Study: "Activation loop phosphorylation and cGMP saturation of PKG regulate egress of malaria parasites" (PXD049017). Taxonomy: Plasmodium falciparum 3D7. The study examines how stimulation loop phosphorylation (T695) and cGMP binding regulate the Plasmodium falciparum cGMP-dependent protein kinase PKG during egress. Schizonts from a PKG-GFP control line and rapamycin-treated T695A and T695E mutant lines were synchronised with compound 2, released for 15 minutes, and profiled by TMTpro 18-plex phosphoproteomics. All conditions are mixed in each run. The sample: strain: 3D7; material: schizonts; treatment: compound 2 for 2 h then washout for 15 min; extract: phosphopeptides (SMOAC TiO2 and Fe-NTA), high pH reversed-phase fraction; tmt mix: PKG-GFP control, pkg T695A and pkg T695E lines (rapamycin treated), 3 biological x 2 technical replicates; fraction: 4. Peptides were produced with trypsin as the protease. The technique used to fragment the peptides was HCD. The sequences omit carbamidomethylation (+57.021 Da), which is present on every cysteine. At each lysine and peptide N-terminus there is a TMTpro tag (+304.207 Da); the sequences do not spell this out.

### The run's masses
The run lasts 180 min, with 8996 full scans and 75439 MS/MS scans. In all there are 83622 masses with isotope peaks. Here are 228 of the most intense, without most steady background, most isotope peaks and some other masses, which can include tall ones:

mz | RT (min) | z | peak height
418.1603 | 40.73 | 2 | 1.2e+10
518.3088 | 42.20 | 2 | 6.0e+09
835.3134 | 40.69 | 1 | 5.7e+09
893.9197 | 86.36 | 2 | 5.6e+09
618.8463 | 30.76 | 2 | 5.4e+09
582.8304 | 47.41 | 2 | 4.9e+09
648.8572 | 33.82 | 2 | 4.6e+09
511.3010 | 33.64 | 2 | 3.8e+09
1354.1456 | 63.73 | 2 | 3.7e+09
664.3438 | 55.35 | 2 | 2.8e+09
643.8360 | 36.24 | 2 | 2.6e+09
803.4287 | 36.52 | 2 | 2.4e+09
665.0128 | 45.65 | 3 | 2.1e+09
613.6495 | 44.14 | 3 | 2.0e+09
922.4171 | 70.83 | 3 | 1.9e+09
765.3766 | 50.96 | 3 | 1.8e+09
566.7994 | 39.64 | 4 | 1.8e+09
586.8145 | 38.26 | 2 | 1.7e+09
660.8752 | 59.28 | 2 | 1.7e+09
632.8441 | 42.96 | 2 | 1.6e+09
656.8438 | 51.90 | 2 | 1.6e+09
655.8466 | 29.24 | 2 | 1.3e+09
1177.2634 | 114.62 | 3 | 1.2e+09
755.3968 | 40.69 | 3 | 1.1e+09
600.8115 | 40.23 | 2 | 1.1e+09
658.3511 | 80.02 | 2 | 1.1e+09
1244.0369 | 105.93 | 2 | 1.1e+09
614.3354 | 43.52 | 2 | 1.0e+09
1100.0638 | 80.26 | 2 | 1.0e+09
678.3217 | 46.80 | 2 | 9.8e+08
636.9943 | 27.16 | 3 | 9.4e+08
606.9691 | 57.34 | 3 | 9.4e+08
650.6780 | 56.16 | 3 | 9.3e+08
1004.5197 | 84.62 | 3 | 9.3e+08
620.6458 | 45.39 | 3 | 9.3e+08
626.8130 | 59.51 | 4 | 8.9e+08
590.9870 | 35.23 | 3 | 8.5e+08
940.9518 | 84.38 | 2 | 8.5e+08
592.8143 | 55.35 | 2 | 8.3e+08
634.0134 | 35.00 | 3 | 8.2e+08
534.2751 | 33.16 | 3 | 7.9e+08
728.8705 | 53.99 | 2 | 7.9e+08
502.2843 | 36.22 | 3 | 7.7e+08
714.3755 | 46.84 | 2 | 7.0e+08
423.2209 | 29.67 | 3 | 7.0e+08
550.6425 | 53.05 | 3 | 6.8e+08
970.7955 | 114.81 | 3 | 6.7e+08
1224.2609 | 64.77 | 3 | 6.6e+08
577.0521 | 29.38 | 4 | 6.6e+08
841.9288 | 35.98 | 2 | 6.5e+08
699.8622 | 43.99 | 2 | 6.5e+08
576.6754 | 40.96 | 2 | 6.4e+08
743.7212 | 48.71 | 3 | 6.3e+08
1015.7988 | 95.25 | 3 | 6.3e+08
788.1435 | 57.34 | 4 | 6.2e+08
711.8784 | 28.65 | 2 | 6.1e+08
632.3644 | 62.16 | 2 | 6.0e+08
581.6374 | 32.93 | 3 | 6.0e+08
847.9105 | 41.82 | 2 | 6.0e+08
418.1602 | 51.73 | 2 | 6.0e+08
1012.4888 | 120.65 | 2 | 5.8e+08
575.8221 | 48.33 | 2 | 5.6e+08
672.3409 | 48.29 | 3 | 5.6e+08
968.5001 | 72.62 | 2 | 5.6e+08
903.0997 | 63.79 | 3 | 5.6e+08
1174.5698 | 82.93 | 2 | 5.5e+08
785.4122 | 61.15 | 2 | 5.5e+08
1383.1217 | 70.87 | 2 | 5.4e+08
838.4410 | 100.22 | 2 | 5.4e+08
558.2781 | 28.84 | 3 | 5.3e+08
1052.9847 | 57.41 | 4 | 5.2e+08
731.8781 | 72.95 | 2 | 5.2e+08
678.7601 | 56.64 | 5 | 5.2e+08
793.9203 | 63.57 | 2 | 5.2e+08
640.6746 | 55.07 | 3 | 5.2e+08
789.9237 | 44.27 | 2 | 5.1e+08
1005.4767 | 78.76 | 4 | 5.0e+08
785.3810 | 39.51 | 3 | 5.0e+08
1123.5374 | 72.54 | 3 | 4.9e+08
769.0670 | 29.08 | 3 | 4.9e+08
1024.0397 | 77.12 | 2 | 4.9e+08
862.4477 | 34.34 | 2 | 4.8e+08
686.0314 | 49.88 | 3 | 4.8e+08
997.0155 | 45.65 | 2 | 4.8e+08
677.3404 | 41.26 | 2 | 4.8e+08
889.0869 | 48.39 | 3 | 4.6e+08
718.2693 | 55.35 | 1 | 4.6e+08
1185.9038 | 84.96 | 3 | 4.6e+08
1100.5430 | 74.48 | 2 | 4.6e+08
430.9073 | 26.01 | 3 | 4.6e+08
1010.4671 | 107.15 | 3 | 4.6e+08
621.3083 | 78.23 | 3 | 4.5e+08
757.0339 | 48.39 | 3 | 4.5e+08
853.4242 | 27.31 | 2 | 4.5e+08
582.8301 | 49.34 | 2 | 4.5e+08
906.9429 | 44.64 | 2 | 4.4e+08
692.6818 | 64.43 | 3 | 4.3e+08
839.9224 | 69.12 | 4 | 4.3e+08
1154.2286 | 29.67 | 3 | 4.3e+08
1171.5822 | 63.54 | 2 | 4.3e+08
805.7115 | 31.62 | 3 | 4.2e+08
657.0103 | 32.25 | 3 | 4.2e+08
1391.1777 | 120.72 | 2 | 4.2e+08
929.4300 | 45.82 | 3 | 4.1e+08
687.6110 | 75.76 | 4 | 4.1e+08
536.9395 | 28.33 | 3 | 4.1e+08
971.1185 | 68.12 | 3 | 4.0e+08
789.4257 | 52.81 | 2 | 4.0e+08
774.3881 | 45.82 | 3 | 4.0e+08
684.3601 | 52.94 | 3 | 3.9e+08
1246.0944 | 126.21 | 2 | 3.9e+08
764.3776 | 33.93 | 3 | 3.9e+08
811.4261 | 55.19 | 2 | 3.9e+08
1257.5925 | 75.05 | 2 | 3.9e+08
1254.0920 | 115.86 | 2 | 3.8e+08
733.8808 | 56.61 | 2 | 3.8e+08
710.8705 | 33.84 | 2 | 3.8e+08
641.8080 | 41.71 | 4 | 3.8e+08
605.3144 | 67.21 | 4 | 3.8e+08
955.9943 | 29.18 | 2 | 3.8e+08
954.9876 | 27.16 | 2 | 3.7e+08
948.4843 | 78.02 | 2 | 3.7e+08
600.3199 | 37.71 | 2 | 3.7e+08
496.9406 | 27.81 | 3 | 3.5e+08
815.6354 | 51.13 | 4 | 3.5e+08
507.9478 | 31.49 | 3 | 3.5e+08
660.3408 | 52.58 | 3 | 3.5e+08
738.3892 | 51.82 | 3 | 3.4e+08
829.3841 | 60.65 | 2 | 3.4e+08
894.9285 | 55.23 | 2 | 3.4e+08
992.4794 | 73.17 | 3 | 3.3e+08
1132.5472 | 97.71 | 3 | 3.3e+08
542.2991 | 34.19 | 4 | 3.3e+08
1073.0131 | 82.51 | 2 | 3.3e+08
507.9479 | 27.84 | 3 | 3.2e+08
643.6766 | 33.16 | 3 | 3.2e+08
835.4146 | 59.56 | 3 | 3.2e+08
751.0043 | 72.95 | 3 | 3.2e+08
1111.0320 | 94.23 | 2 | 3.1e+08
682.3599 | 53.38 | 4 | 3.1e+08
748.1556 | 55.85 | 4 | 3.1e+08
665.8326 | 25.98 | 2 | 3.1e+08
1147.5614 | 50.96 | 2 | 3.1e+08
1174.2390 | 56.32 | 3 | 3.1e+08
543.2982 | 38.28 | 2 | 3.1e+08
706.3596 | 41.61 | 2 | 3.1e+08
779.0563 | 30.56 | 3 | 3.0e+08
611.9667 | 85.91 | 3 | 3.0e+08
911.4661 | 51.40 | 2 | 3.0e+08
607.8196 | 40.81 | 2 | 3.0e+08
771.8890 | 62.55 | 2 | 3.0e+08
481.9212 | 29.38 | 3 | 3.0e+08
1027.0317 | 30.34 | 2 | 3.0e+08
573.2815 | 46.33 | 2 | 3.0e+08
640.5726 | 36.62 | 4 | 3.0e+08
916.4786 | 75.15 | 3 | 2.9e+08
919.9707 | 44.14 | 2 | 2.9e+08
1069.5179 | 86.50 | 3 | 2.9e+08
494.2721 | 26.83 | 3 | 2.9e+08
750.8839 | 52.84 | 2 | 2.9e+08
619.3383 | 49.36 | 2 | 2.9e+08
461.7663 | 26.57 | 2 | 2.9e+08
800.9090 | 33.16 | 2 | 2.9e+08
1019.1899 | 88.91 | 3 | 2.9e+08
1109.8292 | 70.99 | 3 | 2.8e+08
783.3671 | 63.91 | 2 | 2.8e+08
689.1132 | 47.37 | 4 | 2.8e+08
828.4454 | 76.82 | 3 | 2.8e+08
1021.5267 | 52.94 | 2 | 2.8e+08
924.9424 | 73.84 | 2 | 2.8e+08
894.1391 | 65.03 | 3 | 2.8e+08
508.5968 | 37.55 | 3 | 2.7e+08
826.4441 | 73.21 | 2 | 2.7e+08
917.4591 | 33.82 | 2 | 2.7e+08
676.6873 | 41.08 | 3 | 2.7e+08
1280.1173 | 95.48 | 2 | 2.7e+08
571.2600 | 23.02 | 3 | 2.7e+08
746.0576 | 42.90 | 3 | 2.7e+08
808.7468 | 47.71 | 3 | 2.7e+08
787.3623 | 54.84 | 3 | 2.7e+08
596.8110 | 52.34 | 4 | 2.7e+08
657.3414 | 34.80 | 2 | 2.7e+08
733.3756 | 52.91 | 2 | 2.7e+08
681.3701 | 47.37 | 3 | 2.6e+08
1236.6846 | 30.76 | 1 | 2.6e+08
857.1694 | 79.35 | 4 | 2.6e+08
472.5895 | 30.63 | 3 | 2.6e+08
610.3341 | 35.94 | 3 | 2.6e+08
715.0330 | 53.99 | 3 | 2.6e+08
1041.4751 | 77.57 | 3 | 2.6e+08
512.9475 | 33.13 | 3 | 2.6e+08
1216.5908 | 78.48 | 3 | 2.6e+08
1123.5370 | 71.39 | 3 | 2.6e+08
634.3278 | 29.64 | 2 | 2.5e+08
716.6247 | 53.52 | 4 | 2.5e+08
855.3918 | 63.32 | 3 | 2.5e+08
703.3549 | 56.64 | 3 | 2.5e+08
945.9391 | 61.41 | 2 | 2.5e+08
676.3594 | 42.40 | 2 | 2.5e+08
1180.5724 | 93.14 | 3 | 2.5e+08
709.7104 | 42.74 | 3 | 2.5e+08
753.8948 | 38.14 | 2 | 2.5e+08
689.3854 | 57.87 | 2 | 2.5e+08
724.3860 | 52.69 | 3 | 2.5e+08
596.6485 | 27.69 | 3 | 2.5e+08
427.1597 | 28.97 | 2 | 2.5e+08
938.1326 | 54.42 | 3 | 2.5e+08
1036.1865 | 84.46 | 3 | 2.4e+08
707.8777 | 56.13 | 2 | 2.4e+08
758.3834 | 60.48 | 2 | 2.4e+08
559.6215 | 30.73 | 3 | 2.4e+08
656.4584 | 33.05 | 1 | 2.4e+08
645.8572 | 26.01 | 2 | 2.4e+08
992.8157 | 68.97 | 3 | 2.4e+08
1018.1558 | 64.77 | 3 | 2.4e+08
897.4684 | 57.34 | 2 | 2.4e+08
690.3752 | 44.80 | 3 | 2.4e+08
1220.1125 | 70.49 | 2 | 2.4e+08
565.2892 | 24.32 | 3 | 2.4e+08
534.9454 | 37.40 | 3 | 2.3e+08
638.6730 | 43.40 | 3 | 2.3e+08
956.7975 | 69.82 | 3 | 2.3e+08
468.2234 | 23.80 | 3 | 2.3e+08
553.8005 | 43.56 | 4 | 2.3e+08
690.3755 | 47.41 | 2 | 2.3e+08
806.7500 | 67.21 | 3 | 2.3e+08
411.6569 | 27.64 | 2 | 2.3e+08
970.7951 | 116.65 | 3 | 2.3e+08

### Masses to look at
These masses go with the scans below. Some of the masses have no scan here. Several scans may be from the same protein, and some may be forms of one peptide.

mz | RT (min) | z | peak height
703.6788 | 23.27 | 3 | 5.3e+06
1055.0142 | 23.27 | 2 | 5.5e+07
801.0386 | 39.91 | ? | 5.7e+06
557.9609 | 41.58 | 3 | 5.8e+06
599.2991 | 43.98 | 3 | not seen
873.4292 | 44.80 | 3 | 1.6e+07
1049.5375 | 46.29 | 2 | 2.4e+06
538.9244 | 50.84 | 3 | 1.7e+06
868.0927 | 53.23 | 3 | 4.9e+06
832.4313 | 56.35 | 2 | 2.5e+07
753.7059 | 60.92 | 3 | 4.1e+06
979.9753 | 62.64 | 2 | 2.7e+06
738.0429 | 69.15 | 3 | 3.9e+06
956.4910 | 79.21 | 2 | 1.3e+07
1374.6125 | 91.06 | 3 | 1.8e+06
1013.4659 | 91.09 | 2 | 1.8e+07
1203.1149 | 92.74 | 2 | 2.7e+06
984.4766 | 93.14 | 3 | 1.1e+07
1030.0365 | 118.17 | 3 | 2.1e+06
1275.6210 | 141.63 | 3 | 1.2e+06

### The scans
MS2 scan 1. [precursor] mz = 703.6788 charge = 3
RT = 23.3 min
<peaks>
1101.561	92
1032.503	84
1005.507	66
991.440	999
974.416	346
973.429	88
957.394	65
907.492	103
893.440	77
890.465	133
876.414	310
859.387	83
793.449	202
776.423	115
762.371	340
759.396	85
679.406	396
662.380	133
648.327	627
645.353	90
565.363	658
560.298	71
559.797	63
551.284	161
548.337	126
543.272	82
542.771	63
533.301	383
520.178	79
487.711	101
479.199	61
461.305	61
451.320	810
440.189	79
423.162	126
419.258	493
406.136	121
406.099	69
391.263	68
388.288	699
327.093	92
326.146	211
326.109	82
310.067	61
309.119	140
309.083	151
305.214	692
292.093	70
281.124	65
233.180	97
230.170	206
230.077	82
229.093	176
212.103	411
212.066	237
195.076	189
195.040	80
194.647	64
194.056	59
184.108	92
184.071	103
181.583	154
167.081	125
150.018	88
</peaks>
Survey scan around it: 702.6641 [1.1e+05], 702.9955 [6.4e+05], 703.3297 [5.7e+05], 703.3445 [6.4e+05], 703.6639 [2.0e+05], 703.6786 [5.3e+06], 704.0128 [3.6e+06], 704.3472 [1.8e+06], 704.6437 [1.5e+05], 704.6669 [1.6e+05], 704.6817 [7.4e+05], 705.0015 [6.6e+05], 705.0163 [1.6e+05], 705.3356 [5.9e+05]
Peptide matches:
1) NNDNNDPNNNNNK (99%)
What each peak is:
- y1, 451.320
- y2, 565.363
- y3, 679.406
- y4, 793.449
- y5, 907.492
- y7++, 559.797
- b1, 419.258
- b2, 533.301
- b3, 648.327
- b4, 762.371
- b5, 876.414
- b6, 991.440
- y2-NH3, 548.337
- y3-NH3, 662.380
- y4-NH3, 776.423
- y5-NH3, 890.465
- y7-NH3, 1101.561
- y7-NH3++, 551.284
- b5-NH3, 859.387
- b6-H2O, 973.429
- b6-NH3, 974.416
- a1, 391.263
- internal-PN-CO, 184.108
- internal-PN, 212.103
- internal-NN, 229.093
- internal-ND, 230.077
- internal-PNN, 326.146
- internal-PNNN, 440.189
- whole tag, 305.214
- y7++ M+1, 560.298

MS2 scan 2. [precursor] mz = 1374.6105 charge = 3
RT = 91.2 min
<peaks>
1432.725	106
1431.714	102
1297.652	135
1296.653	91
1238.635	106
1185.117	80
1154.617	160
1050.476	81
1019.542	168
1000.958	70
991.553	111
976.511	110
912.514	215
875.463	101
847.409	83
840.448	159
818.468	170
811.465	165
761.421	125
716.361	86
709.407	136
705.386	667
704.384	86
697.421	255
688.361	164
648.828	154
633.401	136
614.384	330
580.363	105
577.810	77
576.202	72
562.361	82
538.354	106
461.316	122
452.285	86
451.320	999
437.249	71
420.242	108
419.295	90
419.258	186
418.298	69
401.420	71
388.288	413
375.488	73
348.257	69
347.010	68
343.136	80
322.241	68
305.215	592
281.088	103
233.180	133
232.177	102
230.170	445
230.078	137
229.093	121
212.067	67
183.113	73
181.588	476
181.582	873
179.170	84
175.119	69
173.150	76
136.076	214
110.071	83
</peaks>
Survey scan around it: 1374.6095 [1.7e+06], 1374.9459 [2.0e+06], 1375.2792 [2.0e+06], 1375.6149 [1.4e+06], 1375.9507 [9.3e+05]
Peptide matches:
1) REDISNYNYNNNNNS[Phospho]NIS[Phospho]VDNNITNM[Oxidation]YK (40%)
2) REDISNYNY[Phospho]NNNNNSNIS[Phospho]VDNNITNM[Oxidation]YK (25%)
3) REDISNYNY[Phospho]NNNNNS[Phospho]NISVDNNITNM[Oxidation]YK (20%)
Positional isomers that this scan does not fully resolve.
What each peak is (first sequence):
- y1, 451.320
- y2, 614.384
- y3, 761.421
- y4, 875.463
- y5, 976.511
- b1, 461.316
- b3, 705.386
- b4, 818.468
- b6, 1019.542
- b8, 1296.653
- b8++, 648.828
- y3-CH4SO, 697.421
- y4-CH4SO, 811.465
- y5-CH4SO, 912.514
- b3-NH3, 688.361
- a2, 562.361
- a6, 991.553
- internal-NNN, 343.136
- Imm-Y, 136.076
- whole tag, 305.215
- b8 M+1, 1297.652

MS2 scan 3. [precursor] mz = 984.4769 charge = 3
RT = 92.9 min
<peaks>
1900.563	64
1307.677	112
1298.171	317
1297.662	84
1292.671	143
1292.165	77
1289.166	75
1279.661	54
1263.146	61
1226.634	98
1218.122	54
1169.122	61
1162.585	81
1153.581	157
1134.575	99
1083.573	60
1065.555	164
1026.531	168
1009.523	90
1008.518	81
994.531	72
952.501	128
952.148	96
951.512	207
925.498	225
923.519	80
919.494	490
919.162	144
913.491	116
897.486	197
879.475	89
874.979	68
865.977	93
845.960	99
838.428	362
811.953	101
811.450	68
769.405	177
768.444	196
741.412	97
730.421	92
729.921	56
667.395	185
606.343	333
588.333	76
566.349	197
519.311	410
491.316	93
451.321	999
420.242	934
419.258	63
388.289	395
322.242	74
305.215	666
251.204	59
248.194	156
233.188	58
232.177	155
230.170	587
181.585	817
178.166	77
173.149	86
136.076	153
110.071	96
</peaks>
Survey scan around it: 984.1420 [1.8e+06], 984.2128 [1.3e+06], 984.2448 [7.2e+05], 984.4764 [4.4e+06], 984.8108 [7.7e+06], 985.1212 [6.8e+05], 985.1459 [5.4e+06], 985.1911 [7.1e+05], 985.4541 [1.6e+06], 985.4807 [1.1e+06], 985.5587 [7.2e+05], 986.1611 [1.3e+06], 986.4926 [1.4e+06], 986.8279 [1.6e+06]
Peptide matches:
1) DVSYS[Phospho]INS[Phospho]YKEETTDK (98%)
What each peak is:
- y1, 451.321
- y2, 566.349
- y3, 667.395
- y4, 768.444
- y5, 897.486
- y6, 1026.531
- y7++, 729.921
- y8++, 811.450
- y11++, 1008.518
- b1, 420.242
- b2, 519.311
- b3, 606.343
- b4, 769.405
- y5-H2O, 879.475
- y9-H3PO4++, 845.960
- b3-H2O, 588.333
- b5-H3PO4, 838.428
- b6-H3PO4, 951.512
- b7-H3PO4, 1065.555
- a2, 491.316
- a4, 741.412
- Imm-Y, 136.076
- whole tag, 305.215
- y7++ M+1, 730.421
- y8++ M+1, 811.953

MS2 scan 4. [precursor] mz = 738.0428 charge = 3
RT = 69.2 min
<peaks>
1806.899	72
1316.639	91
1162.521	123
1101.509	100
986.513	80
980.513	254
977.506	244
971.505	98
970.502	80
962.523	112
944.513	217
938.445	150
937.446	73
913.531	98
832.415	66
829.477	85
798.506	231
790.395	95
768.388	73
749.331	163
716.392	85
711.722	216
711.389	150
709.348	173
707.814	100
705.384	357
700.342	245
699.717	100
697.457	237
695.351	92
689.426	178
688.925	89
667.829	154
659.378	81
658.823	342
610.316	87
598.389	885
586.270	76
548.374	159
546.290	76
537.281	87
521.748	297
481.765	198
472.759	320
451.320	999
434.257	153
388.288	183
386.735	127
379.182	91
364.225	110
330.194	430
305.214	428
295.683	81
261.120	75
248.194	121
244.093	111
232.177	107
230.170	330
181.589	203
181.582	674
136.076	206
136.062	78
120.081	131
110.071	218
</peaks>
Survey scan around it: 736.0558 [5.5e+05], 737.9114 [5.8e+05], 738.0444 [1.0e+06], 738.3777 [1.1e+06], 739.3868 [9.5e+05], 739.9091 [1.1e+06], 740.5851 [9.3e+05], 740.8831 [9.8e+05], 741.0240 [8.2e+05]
Peptide matches:
1) ERS[Phospho]IGDEQDTVFK (99%)
What each peak is:
- y1, 451.320
- y2, 598.389
- y3, 697.457
- y4, 798.506
- y5, 913.531
- b1, 434.257
- b2++, 295.683
- b3++, 379.182
- b6++, 521.748
- b7++, 586.270
- b9++, 707.814
- b3-H3PO4, 659.378
- b3-H3PO4++, 330.194
- b4-H3PO4++, 386.735
- b6-H3PO4, 944.513
- b6-H3PO4++, 472.759
- b7-H3PO4++, 537.281
- b9-H3PO4, 1316.639
- b9-H3PO4++, 658.823
- b10-H3PO4++, 709.348
- b10-H2O++, 749.331
- b12-H3PO4++, 832.415
- precursor-H3PO4+++, 705.384
- internal-QD, 244.093
- Imm-F, 120.081
- whole tag, 305.214

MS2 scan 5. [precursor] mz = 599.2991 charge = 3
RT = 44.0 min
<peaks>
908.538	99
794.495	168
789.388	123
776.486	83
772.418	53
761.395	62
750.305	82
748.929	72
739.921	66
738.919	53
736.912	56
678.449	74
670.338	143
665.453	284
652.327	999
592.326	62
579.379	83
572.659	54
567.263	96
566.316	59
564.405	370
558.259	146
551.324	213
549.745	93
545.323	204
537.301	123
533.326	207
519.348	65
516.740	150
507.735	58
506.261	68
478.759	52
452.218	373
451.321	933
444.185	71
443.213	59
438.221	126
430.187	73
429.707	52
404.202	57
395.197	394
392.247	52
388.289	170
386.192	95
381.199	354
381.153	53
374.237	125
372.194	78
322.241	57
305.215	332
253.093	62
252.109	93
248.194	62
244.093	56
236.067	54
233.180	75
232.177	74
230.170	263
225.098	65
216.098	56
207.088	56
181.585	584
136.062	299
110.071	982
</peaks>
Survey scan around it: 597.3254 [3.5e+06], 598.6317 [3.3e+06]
Peptide matches:
1) S[Phospho]YDHNETIK via the M+1 peak (90%)
What each peak is:
- y1, 451.321
- y2, 564.405
- y3, 665.453
- y4, 794.495
- y5, 908.538
- b3, 750.305
- b4++, 444.185
- y4-H2O, 776.486
- b2-H3PO4, 537.301
- b3-H3PO4, 652.327
- b4-H3PO4, 789.388
- b4-H3PO4++, 395.197
- b5-H3PO4++, 452.218
- b6-H3PO4++, 516.740
- b7-H3PO4++, 567.263
- precursor-H3PO4+++, 566.316
- internal-NE-CO, 216.098
- internal-DH-CO, 225.098
- internal-NE, 244.093
- internal-HN, 252.109
- internal-DH, 253.093
- internal-HNE, 381.153
- Imm-H, 110.071
- whole tag, 305.215

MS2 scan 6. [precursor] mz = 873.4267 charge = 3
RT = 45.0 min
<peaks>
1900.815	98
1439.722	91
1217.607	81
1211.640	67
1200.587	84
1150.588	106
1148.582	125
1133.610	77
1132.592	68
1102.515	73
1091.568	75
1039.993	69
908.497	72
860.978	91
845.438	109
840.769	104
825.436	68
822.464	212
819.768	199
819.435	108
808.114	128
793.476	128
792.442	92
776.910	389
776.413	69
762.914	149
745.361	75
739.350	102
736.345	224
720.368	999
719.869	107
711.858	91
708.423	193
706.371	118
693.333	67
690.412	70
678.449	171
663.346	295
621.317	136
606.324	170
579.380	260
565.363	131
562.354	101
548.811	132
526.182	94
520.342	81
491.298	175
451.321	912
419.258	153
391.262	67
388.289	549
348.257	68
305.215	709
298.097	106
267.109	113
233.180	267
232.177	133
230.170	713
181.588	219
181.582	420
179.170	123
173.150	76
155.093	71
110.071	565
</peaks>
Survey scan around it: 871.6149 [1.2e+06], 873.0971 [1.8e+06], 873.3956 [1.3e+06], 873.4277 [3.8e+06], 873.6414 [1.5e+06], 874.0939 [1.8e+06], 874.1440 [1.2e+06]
Peptide matches:
1) NSDDM[Oxidation]NKNS[Phospho]DDLNK (99%)
What each peak is:
- y1, 451.321
- y2, 565.363
- y3, 678.449
- y4, 793.476
- y5, 908.497
- b1, 419.258
- b3, 621.317
- b4, 736.345
- y7-H3PO4, 1091.568
- a1, 391.262
- precursor-H3PO4+++, 840.769
- whole tag, 305.215

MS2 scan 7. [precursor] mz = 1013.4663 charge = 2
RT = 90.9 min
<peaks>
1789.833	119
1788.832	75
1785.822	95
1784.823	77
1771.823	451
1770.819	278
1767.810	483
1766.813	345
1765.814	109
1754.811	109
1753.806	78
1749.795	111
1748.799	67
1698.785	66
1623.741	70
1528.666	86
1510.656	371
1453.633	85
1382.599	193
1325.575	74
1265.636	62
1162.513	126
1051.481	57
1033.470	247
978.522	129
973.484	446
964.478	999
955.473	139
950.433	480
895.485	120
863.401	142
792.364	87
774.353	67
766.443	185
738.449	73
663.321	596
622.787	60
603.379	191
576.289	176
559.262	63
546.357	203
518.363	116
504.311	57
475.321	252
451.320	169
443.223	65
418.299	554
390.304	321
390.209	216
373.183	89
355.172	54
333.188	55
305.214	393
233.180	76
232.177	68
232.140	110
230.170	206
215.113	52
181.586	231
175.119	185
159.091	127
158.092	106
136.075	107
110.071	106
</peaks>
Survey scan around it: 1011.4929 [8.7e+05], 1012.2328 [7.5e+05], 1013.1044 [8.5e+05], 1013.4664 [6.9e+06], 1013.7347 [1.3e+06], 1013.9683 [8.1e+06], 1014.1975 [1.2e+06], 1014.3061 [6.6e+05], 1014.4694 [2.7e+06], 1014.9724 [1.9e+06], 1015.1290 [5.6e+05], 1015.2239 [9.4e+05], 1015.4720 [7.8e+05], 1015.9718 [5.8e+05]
Peptide matches:
1) LGAGYET[Phospho]SAESWGTGR (90%)
2) LGAGYETS[Phospho]AESWGTGR (5%)
Positional isomers that this scan does not fully resolve.
What each peak is (first sequence):
- y1, 175.119
- y2, 232.140
- y3, 333.188
- y4, 390.209
- y5, 576.289
- y6, 663.321
- y7, 792.364
- y8, 863.401
- y9, 950.433
- b1, 418.299
- b2, 475.321
- b3, 546.357
- b4, 603.379
- b5, 766.443
- b6, 895.485
- y1-NH3, 158.092
- y2-NH3, 215.113
- y4-NH3, 373.183
- y5-NH3, 559.262
- y7-H2O, 774.353
- y10-H3PO4, 1033.470
- y11-H3PO4, 1162.513
- y12-H3PO4, 1325.575
- y13-H3PO4, 1382.599
- y14-H3PO4, 1453.633
- y15-H3PO4, 1510.656
- b7-H3PO4, 978.522
- b10-H3PO4, 1265.636
- a1, 390.304
- a3, 518.363
- a5, 738.449
- precursor-H3PO4++, 964.478
- Imm-Y, 136.075
- Imm-W, 159.091
- whole tag, 305.214

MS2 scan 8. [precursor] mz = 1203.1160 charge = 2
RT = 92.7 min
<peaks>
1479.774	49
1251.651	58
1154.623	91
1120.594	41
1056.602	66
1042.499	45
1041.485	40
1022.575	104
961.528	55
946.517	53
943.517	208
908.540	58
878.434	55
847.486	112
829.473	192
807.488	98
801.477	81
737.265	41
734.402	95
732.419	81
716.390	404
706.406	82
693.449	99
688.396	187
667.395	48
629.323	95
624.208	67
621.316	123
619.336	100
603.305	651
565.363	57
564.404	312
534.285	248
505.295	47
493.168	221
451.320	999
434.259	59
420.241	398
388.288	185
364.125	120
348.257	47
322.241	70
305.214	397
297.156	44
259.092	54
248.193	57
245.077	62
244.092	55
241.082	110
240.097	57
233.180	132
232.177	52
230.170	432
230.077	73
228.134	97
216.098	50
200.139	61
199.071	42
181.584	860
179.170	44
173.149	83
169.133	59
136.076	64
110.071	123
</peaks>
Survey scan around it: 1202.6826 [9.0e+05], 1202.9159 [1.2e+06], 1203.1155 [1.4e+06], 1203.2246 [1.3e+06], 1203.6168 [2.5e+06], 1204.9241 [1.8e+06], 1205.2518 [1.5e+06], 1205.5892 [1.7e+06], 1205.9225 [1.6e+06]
Peptide matches:
1) DNS[Phospho]IININDNTNEIK (99%)
What each peak is:
- y1, 451.320
- y2, 564.404
- y3, 693.449
- y4, 807.488
- y5, 908.540
- y6, 1022.575
- y8, 1251.651
- b1, 420.241
- b2, 534.285
- b6, 1041.485
- b3-H3PO4, 603.305
- b4-H3PO4, 716.390
- b5-H3PO4, 829.473
- b6-H3PO4, 943.517
- b7-H3PO4, 1056.602
- internal-IN-CO, 200.139
- internal-NT, 216.098
- internal-IN, 228.134
- internal-ND, 230.077
- internal-NE, 244.092
- whole tag, 305.214

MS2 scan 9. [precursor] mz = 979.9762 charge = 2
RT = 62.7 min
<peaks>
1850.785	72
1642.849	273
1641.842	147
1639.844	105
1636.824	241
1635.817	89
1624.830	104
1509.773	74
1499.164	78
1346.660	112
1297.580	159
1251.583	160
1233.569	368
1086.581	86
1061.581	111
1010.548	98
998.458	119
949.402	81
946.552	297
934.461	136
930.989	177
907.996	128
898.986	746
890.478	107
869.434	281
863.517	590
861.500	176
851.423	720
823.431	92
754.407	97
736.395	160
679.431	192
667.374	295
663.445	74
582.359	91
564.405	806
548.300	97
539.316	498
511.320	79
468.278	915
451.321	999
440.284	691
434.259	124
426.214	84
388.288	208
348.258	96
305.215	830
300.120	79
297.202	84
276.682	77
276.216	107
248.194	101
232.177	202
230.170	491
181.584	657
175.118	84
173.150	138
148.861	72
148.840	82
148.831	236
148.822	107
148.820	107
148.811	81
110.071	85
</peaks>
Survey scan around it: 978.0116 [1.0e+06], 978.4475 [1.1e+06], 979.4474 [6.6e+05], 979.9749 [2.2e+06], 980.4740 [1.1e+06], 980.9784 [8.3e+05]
Peptide matches:
1) YAQS[Phospho]DM[Oxidation]PSDIK (99%)
What each peak is:
- y1, 451.321
- y2, 564.405
- y3, 679.431
- y5, 863.517
- y6, 1010.548
- b1, 468.278
- b2, 539.316
- b3, 667.374
- b5, 949.402
- y6-CH4SO, 946.552
- y7-CH4SO, 1061.581
- b4-H3PO4, 736.395
- b5-H3PO4, 851.423
- b6-H3PO4, 998.458
- b9-H3PO4, 1297.580
- a1, 440.284
- a2, 511.320
- precursor-H3PO4++, 930.989
- internal-PSD, 300.120
- whole tag, 305.215

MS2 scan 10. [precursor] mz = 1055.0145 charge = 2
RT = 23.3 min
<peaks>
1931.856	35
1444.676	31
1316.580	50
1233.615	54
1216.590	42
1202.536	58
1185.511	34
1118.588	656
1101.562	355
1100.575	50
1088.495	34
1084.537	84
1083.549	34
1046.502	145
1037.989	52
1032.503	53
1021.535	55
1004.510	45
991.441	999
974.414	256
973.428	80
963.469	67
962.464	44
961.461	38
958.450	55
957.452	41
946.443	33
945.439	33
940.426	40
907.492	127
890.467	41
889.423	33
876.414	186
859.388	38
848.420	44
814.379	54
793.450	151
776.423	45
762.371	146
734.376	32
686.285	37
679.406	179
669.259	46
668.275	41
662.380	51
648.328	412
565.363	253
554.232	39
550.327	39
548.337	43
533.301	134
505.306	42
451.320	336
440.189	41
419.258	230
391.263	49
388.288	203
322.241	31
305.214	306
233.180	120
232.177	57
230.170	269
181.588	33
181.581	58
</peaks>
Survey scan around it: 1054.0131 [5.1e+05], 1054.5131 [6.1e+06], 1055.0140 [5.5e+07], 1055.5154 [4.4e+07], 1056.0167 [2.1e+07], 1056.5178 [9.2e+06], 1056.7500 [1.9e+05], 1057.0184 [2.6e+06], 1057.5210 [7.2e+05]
Same neutral mass as scan 1, in a different charge state and at about the same time. Recurring here: that scan's b4, b5, b6, y1, y2, y3, y4 and y5.
Peptide matches:
1) NNDNNDPNNNNNK (99%)
What each peak is:
- y1, 451.320
- y2, 565.363
- y3, 679.406
- y4, 793.450
- y5, 907.492
- y6, 1021.535
- y7, 1118.588
- y8, 1233.615
- b1, 419.258
- b2, 533.301
- b3, 648.328
- b4, 762.371
- b5, 876.414
- b6, 991.441
- b7, 1088.495
- b8, 1202.536
- b9, 1316.580
- y2-NH3, 548.337
- y3-NH3, 662.380
- y4-NH3, 776.423
- y5-NH3, 890.467
- y6-NH3, 1004.510
- y7-NH3, 1101.562
- y8-NH3, 1216.590
- y10-NH3, 1444.676
- b5-NH3, 859.388
- b6-H2O, 973.428
- b6-NH3, 974.414
- b8-NH3, 1185.511
- a1, 391.263
- a2, 505.306
- a4, 734.376
- a5, 848.420
- precursor-NH3++, 1046.502
- internal-PNNN, 440.189
- internal-PNNNN, 554.232
- internal-PNNNNN, 668.275
- whole tag, 305.214

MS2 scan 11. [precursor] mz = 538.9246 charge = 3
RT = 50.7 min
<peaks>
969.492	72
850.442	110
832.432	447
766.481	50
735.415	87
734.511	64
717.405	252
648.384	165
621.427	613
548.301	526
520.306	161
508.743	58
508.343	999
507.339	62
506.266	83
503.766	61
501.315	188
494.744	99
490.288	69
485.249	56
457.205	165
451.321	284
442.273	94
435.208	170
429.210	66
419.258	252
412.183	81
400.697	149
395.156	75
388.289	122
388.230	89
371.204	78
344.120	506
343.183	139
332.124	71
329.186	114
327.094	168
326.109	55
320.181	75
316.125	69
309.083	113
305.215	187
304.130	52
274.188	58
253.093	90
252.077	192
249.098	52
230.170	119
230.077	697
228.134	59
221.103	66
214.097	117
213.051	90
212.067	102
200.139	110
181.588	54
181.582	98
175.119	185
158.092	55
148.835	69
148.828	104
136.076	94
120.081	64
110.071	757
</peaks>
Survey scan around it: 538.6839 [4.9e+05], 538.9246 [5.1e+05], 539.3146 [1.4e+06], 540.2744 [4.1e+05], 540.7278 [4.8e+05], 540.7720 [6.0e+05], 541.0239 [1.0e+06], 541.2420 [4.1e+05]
Peptide matches:
1) NEHDS[Phospho]FINVR (99%)
What each peak is:
- y1, 175.119
- y2, 274.188
- y3, 388.230
- y4, 501.315
- y5, 648.384
- b1, 419.258
- b2, 548.301
- b3++, 343.183
- b4++, 400.697
- y1-NH3, 158.092
- y3-NH3, 371.204
- y6-H3PO4, 717.405
- y7-H3PO4, 832.432
- y8-H3PO4, 969.492
- y8-H3PO4++, 485.249
- b5-H3PO4++, 435.208
- b6-H3PO4++, 508.743
- a2, 520.306
- precursor-H3PO4+++, 506.266
- Imm-H, 110.071
- Imm-F, 120.081
- whole tag, 305.215

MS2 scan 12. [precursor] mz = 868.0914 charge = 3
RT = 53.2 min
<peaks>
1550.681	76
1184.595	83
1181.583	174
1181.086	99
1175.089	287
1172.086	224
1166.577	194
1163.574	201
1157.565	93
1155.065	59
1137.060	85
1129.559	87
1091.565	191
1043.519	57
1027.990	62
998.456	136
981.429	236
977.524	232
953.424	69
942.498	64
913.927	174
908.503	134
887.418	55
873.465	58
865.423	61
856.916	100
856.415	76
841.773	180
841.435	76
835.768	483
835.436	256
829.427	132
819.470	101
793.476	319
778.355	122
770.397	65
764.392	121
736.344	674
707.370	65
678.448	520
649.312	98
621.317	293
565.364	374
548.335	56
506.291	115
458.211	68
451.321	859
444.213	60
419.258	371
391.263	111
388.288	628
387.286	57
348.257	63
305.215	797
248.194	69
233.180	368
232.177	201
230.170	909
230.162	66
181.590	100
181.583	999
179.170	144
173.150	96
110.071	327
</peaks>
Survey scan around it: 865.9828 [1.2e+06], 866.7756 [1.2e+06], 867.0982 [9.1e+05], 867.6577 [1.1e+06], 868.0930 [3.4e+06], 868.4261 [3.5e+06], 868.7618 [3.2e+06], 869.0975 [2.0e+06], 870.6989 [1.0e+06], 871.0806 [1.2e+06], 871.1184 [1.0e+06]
Compared with scan 6, the neutral mass is about 16.01 Da lighter. Recurring here: scan 6's b1, b3, b4, y1, y2, y3, y4 and y5.
Peptide matches:
1) NSDDMNKNS[Phospho]DDLNK (99%)
What each peak is:
- y1, 451.321
- y2, 565.364
- y3, 678.448
- y4, 793.476
- y5, 908.503
- b1, 419.258
- b2, 506.291
- b3, 621.317
- b4, 736.344
- b6, 981.429
- b7++, 707.370
- b8++, 764.392
- y2-NH3, 548.335
- y6-H3PO4, 977.524
- y7-H3PO4, 1091.565
- y11-H3PO4++, 942.498
- y13-H3PO4++, 1043.519
- b10-H3PO4++, 856.415
- b11-H3PO4++, 913.927
- a1, 391.263
- precursor-H3PO4+++, 835.436
- whole tag, 305.215
- precursor-H3PO4+++ M+1, 835.768
- b10-H3PO4++ M+1, 856.916

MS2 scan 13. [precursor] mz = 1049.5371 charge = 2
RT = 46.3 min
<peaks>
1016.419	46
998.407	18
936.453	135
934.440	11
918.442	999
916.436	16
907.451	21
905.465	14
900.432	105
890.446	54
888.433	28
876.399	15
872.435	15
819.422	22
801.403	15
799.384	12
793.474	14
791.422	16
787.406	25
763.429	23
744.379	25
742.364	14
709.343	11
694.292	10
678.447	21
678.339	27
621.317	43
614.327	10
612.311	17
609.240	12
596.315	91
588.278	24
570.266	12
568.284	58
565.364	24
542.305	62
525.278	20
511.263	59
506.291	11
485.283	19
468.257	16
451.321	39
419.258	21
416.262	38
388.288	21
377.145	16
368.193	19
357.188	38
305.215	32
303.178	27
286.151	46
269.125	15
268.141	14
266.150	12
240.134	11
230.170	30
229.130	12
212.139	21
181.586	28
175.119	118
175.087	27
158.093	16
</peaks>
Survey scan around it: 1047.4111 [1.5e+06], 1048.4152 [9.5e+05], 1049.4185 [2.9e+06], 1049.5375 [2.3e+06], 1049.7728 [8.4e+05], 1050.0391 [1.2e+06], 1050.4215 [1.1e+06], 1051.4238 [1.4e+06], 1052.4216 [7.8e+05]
Peptide matches:
1) NSDGINNNGDDLNK (90%)
What each peak is:
- y1, 451.321
- y2, 565.364
- y3, 678.447
- y4, 793.474
- b1, 419.258
- b2, 506.291
- b3, 621.317
- b4, 678.339
- b5, 791.422
- b6, 905.465
- b6-NH3, 888.433
- a5, 763.429
- whole tag, 305.215

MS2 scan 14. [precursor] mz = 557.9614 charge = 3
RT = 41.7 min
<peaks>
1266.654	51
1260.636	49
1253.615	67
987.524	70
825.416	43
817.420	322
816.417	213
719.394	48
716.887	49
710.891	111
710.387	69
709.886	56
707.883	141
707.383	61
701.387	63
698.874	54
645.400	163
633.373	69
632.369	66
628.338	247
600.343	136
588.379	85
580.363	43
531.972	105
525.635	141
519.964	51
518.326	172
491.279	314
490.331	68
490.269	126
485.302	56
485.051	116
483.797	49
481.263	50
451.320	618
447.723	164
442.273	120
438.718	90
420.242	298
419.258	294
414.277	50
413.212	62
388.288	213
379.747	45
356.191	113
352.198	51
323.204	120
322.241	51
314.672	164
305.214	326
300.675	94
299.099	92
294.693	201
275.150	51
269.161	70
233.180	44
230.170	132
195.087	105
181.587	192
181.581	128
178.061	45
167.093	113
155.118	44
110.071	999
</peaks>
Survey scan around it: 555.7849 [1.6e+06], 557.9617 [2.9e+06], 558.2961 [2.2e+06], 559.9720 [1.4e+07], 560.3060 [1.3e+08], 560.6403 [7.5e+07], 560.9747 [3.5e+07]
Peptide matches:
1) NVNS[Phospho]DIGHK (99%)
What each peak is:
- y1, 451.320
- y2, 588.379
- y2++, 294.693
- y3, 645.400
- y3++, 323.204
- y4++, 379.747
- y8, 1253.615
- b1, 419.258
- b2, 518.326
- b3, 632.369
- b4-H3PO4, 701.387
- b5-H3PO4, 816.417
- a2, 490.331
- Imm-H, 110.071
- whole tag, 305.214

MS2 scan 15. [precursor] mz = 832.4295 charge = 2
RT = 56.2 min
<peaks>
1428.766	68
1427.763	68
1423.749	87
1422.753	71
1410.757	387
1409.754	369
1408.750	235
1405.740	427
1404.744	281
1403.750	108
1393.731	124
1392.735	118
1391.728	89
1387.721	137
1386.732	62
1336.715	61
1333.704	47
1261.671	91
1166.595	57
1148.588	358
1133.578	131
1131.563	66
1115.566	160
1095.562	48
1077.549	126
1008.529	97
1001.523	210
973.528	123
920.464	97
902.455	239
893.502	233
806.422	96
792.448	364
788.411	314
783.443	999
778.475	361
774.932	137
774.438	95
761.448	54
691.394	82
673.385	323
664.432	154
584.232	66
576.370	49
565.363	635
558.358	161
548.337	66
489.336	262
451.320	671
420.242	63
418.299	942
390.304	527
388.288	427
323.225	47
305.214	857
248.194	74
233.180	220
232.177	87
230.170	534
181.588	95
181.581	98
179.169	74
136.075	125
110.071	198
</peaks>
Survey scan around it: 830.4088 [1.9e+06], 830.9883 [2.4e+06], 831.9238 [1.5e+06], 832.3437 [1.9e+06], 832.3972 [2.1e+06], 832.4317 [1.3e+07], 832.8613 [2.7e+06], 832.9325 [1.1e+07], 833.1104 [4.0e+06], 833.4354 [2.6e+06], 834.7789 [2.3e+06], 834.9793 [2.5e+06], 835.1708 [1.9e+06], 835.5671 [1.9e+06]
Peptide matches:
1) IAS[Phospho]DDNVNK (99%)
What each peak is:
- y1, 451.320
- y2, 565.363
- y3, 664.432
- y4, 778.475
- y5, 893.502
- y6, 1008.529
- b1, 418.299
- b2, 489.336
- y2-NH3, 548.337
- y4-NH3, 761.448
- y7-H3PO4, 1077.549
- y8-H3PO4, 1148.588
- b3-H3PO4, 558.358
- b4-H3PO4, 673.385
- b5-H3PO4, 788.411
- b6-H3PO4, 902.455
- b7-H3PO4, 1001.523
- b8-H3PO4, 1115.566
- a1, 390.304
- precursor-H3PO4++, 783.443
- whole tag, 305.214

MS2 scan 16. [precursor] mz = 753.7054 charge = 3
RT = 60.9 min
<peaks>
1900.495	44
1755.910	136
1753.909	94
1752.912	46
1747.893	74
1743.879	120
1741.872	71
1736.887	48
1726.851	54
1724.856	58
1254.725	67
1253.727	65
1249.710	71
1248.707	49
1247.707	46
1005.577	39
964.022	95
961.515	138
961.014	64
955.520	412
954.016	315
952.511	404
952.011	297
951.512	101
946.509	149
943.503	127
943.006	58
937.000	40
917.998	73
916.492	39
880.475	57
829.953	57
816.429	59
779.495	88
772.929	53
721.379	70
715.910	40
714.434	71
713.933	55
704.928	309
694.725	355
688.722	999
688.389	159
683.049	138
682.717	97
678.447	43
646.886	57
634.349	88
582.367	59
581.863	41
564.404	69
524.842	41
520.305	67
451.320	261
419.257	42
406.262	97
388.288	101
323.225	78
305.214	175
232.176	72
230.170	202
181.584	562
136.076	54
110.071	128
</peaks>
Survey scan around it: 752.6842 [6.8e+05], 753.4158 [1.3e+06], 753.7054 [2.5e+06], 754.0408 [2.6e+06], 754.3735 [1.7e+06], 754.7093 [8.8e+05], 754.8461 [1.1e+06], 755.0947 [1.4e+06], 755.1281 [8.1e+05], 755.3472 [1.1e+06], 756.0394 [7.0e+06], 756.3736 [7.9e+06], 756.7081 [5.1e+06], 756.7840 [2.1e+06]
Peptide matches:
1) TNNS[Phospho]S[Phospho]ENLRTNLK (90%)
What each peak is:
- y1, 451.320
- y2, 564.404
- y3, 678.447
- y4, 779.495
- y6++, 524.842
- y7++, 581.863
- b1, 406.262
- b2, 520.305
- b3, 634.349
- y9-NH3++, 721.379
- whole tag, 305.214

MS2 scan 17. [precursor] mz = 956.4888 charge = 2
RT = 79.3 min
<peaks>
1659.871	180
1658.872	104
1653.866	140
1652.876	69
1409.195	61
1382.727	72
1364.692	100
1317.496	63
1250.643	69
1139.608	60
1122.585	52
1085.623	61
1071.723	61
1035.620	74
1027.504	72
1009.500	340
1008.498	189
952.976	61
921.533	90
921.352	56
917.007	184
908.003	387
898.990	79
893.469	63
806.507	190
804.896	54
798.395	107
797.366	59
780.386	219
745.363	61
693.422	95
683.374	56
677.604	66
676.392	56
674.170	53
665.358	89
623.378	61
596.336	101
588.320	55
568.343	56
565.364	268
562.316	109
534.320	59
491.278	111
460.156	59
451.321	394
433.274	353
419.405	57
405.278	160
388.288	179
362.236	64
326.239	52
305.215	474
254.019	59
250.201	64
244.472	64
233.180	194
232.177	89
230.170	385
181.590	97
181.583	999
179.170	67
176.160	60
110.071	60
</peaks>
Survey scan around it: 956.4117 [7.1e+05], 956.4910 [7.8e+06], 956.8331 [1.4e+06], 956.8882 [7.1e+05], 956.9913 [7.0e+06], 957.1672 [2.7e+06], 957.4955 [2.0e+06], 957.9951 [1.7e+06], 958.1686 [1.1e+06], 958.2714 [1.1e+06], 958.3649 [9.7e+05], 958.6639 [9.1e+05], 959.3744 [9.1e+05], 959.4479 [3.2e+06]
Peptide matches:
1) QYS[Phospho]DIDLQNK (99%)
What each peak is:
- y1, 451.321
- y2, 565.364
- y3, 693.422
- y4, 806.507
- y5, 921.533
- b1, 433.274
- b2, 596.336
- y3-NH3, 676.392
- b3-H3PO4, 665.358
- b4-H3PO4, 780.386
- b5-H3PO4, 893.469
- b6-H3PO4, 1008.498
- a1, 405.278
- a2, 568.343
- whole tag, 305.215

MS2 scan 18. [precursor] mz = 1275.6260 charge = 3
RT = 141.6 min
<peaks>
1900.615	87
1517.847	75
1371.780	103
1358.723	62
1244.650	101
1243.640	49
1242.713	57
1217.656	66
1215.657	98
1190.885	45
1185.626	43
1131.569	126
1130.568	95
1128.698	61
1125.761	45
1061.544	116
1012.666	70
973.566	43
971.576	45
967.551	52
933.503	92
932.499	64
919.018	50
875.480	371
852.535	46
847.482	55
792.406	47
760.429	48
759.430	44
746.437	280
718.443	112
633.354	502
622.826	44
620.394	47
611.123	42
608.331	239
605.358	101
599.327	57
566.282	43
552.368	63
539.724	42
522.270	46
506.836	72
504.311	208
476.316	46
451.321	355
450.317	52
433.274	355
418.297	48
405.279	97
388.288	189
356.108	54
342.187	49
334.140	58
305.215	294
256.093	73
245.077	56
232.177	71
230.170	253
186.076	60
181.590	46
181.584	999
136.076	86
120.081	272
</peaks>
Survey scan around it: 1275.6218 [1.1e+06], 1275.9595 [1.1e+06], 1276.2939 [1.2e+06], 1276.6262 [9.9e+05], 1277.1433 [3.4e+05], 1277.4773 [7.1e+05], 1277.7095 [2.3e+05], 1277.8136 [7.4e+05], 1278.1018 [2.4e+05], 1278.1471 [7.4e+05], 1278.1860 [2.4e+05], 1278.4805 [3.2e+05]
Peptide matches:
1) QAELEGES[Phospho]LFEEDEGFIFGADDEKK (99%)
What each peak is:
- y1, 451.321
- y3, 1012.666
- y3++, 506.836
- y5, 1242.713
- y8, 1517.847
- y8++, 759.430
- b1, 433.274
- b2, 504.311
- b3, 633.354
- b4, 746.437
- b5, 875.480
- b6, 932.499
- b7, 1061.544
- b8-H3PO4, 1130.568
- b9-H3PO4, 1243.640
- a1, 405.279
- a2, 476.316
- a3, 605.358
- a4, 718.443
- a5, 847.482
- internal-ED, 245.077
- internal-EGF, 334.140
- internal-DDEK, 792.406
- Imm-F, 120.081
- whole tag, 305.215
- b8-H3PO4 M+1, 1131.569

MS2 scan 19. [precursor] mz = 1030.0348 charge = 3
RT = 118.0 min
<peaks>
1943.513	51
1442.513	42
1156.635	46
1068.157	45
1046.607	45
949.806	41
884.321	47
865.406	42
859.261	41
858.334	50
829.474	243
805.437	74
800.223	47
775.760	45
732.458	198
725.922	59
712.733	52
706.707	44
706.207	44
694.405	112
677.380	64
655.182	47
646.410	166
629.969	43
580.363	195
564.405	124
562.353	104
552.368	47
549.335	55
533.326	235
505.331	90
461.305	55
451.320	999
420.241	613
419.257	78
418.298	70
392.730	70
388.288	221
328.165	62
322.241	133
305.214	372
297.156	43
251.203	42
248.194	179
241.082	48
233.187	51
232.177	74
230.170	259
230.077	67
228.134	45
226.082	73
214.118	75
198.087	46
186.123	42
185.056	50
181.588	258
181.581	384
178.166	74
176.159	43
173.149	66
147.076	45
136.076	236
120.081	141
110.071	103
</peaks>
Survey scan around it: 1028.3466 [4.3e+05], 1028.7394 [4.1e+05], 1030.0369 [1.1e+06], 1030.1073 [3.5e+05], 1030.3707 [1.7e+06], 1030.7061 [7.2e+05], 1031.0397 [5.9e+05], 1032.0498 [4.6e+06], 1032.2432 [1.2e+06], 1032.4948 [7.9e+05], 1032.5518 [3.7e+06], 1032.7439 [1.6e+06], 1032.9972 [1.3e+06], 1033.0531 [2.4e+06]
Peptide matches: no reliable match

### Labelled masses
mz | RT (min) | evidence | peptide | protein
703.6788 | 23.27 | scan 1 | NNDNNDPNNNNNK | SUB2
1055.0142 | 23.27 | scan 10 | NNDNNDPNNNNNK | SUB2
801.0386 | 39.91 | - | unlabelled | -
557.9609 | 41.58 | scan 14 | NVNS[Phospho]DIGHK | Uncharacterized protein (Q8IIE1)
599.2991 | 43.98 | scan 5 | S[Phospho]YDHNETIK via the M+1 peak | Uncharacterized protein (Q8IKL3)
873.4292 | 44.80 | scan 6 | NSDDM[Oxidation]NKNS[Phospho]DDLNK | Uncharacterized protein (Q8IKL3)
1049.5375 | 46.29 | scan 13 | NSDGINNNGDDLNK | Uncharacterized protein (Q8IKL3)
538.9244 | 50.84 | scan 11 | NEHDS[Phospho]FINVR | Uncharacterized protein (Q8IIE1)
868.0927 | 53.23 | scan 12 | NSDDMNKNS[Phospho]DDLNK | Uncharacterized protein (Q8IKL3)
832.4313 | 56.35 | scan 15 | IAS[Phospho]DDNVNK | SUB2
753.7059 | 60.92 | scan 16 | TNNS[Phospho]S[Phospho]ENLRTNLK | Uncharacterized protein (Q8IIE1)
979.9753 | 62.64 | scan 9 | YAQS[Phospho]DM[Oxidation]PSDIK | Uncharacterized protein (Q8IIE1)
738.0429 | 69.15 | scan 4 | ERS[Phospho]IGDEQDTVFK | Uncharacterized protein (Q8IIE1)
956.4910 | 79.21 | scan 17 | QYS[Phospho]DIDLQNK | SUB2
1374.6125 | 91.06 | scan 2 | REDISNYNYNNNNNS[Phospho]NIS[Phospho]VDNNITNM[Oxidation]YK (site uncertain) | Uncharacterized protein (Q8IIE1)
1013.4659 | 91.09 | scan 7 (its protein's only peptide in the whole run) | LGAGYET[Phospho]SAESWGTGR (site uncertain) | Large ribosomal subunit protein uL4 (Q8I431) (rests on one peptide)
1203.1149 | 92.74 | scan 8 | DNS[Phospho]IININDNTNEIK | Uncharacterized protein (Q8IIE1)
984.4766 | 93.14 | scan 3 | DVSYS[Phospho]INS[Phospho]YKEETTDK | Uncharacterized protein (Q8IIE1)
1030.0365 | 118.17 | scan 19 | unlabelled | -
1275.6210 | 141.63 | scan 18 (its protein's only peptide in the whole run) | QAELEGES[Phospho]LFEEDEGFIFGADDEKK | DNA replication licensing factor MCM2 (Q8ILR7) (rests on one peptide)

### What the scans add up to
- Scans 1, 10, 15 and 17: 3 peptides of Subtilisin-like protease 2 (SUB2, Q8IHZ5). These scans cover residues 518-530, 1238-1247 and 1322-1330 of its 1341 residues.
- Scans 2, 3, 4, 8, 9, 11, 14 and 16: 8 peptides of Uncharacterized protein (PF3D7_1122500, Q8IIE1). These scans cover residues 1184-1193, 1239-1253, 1255-1265, 1383-1398, 1531-1558, 1634-1646, 1659-1667 and 1856-1868 of its 1956 residues.
- Scans 5, 6, 12 and 13: 3 peptides of Uncharacterized protein (PF3D7_1462100, Q8IKL3). These scans cover residues 11-19, 860-873 and 881-894 of its 1334 residues.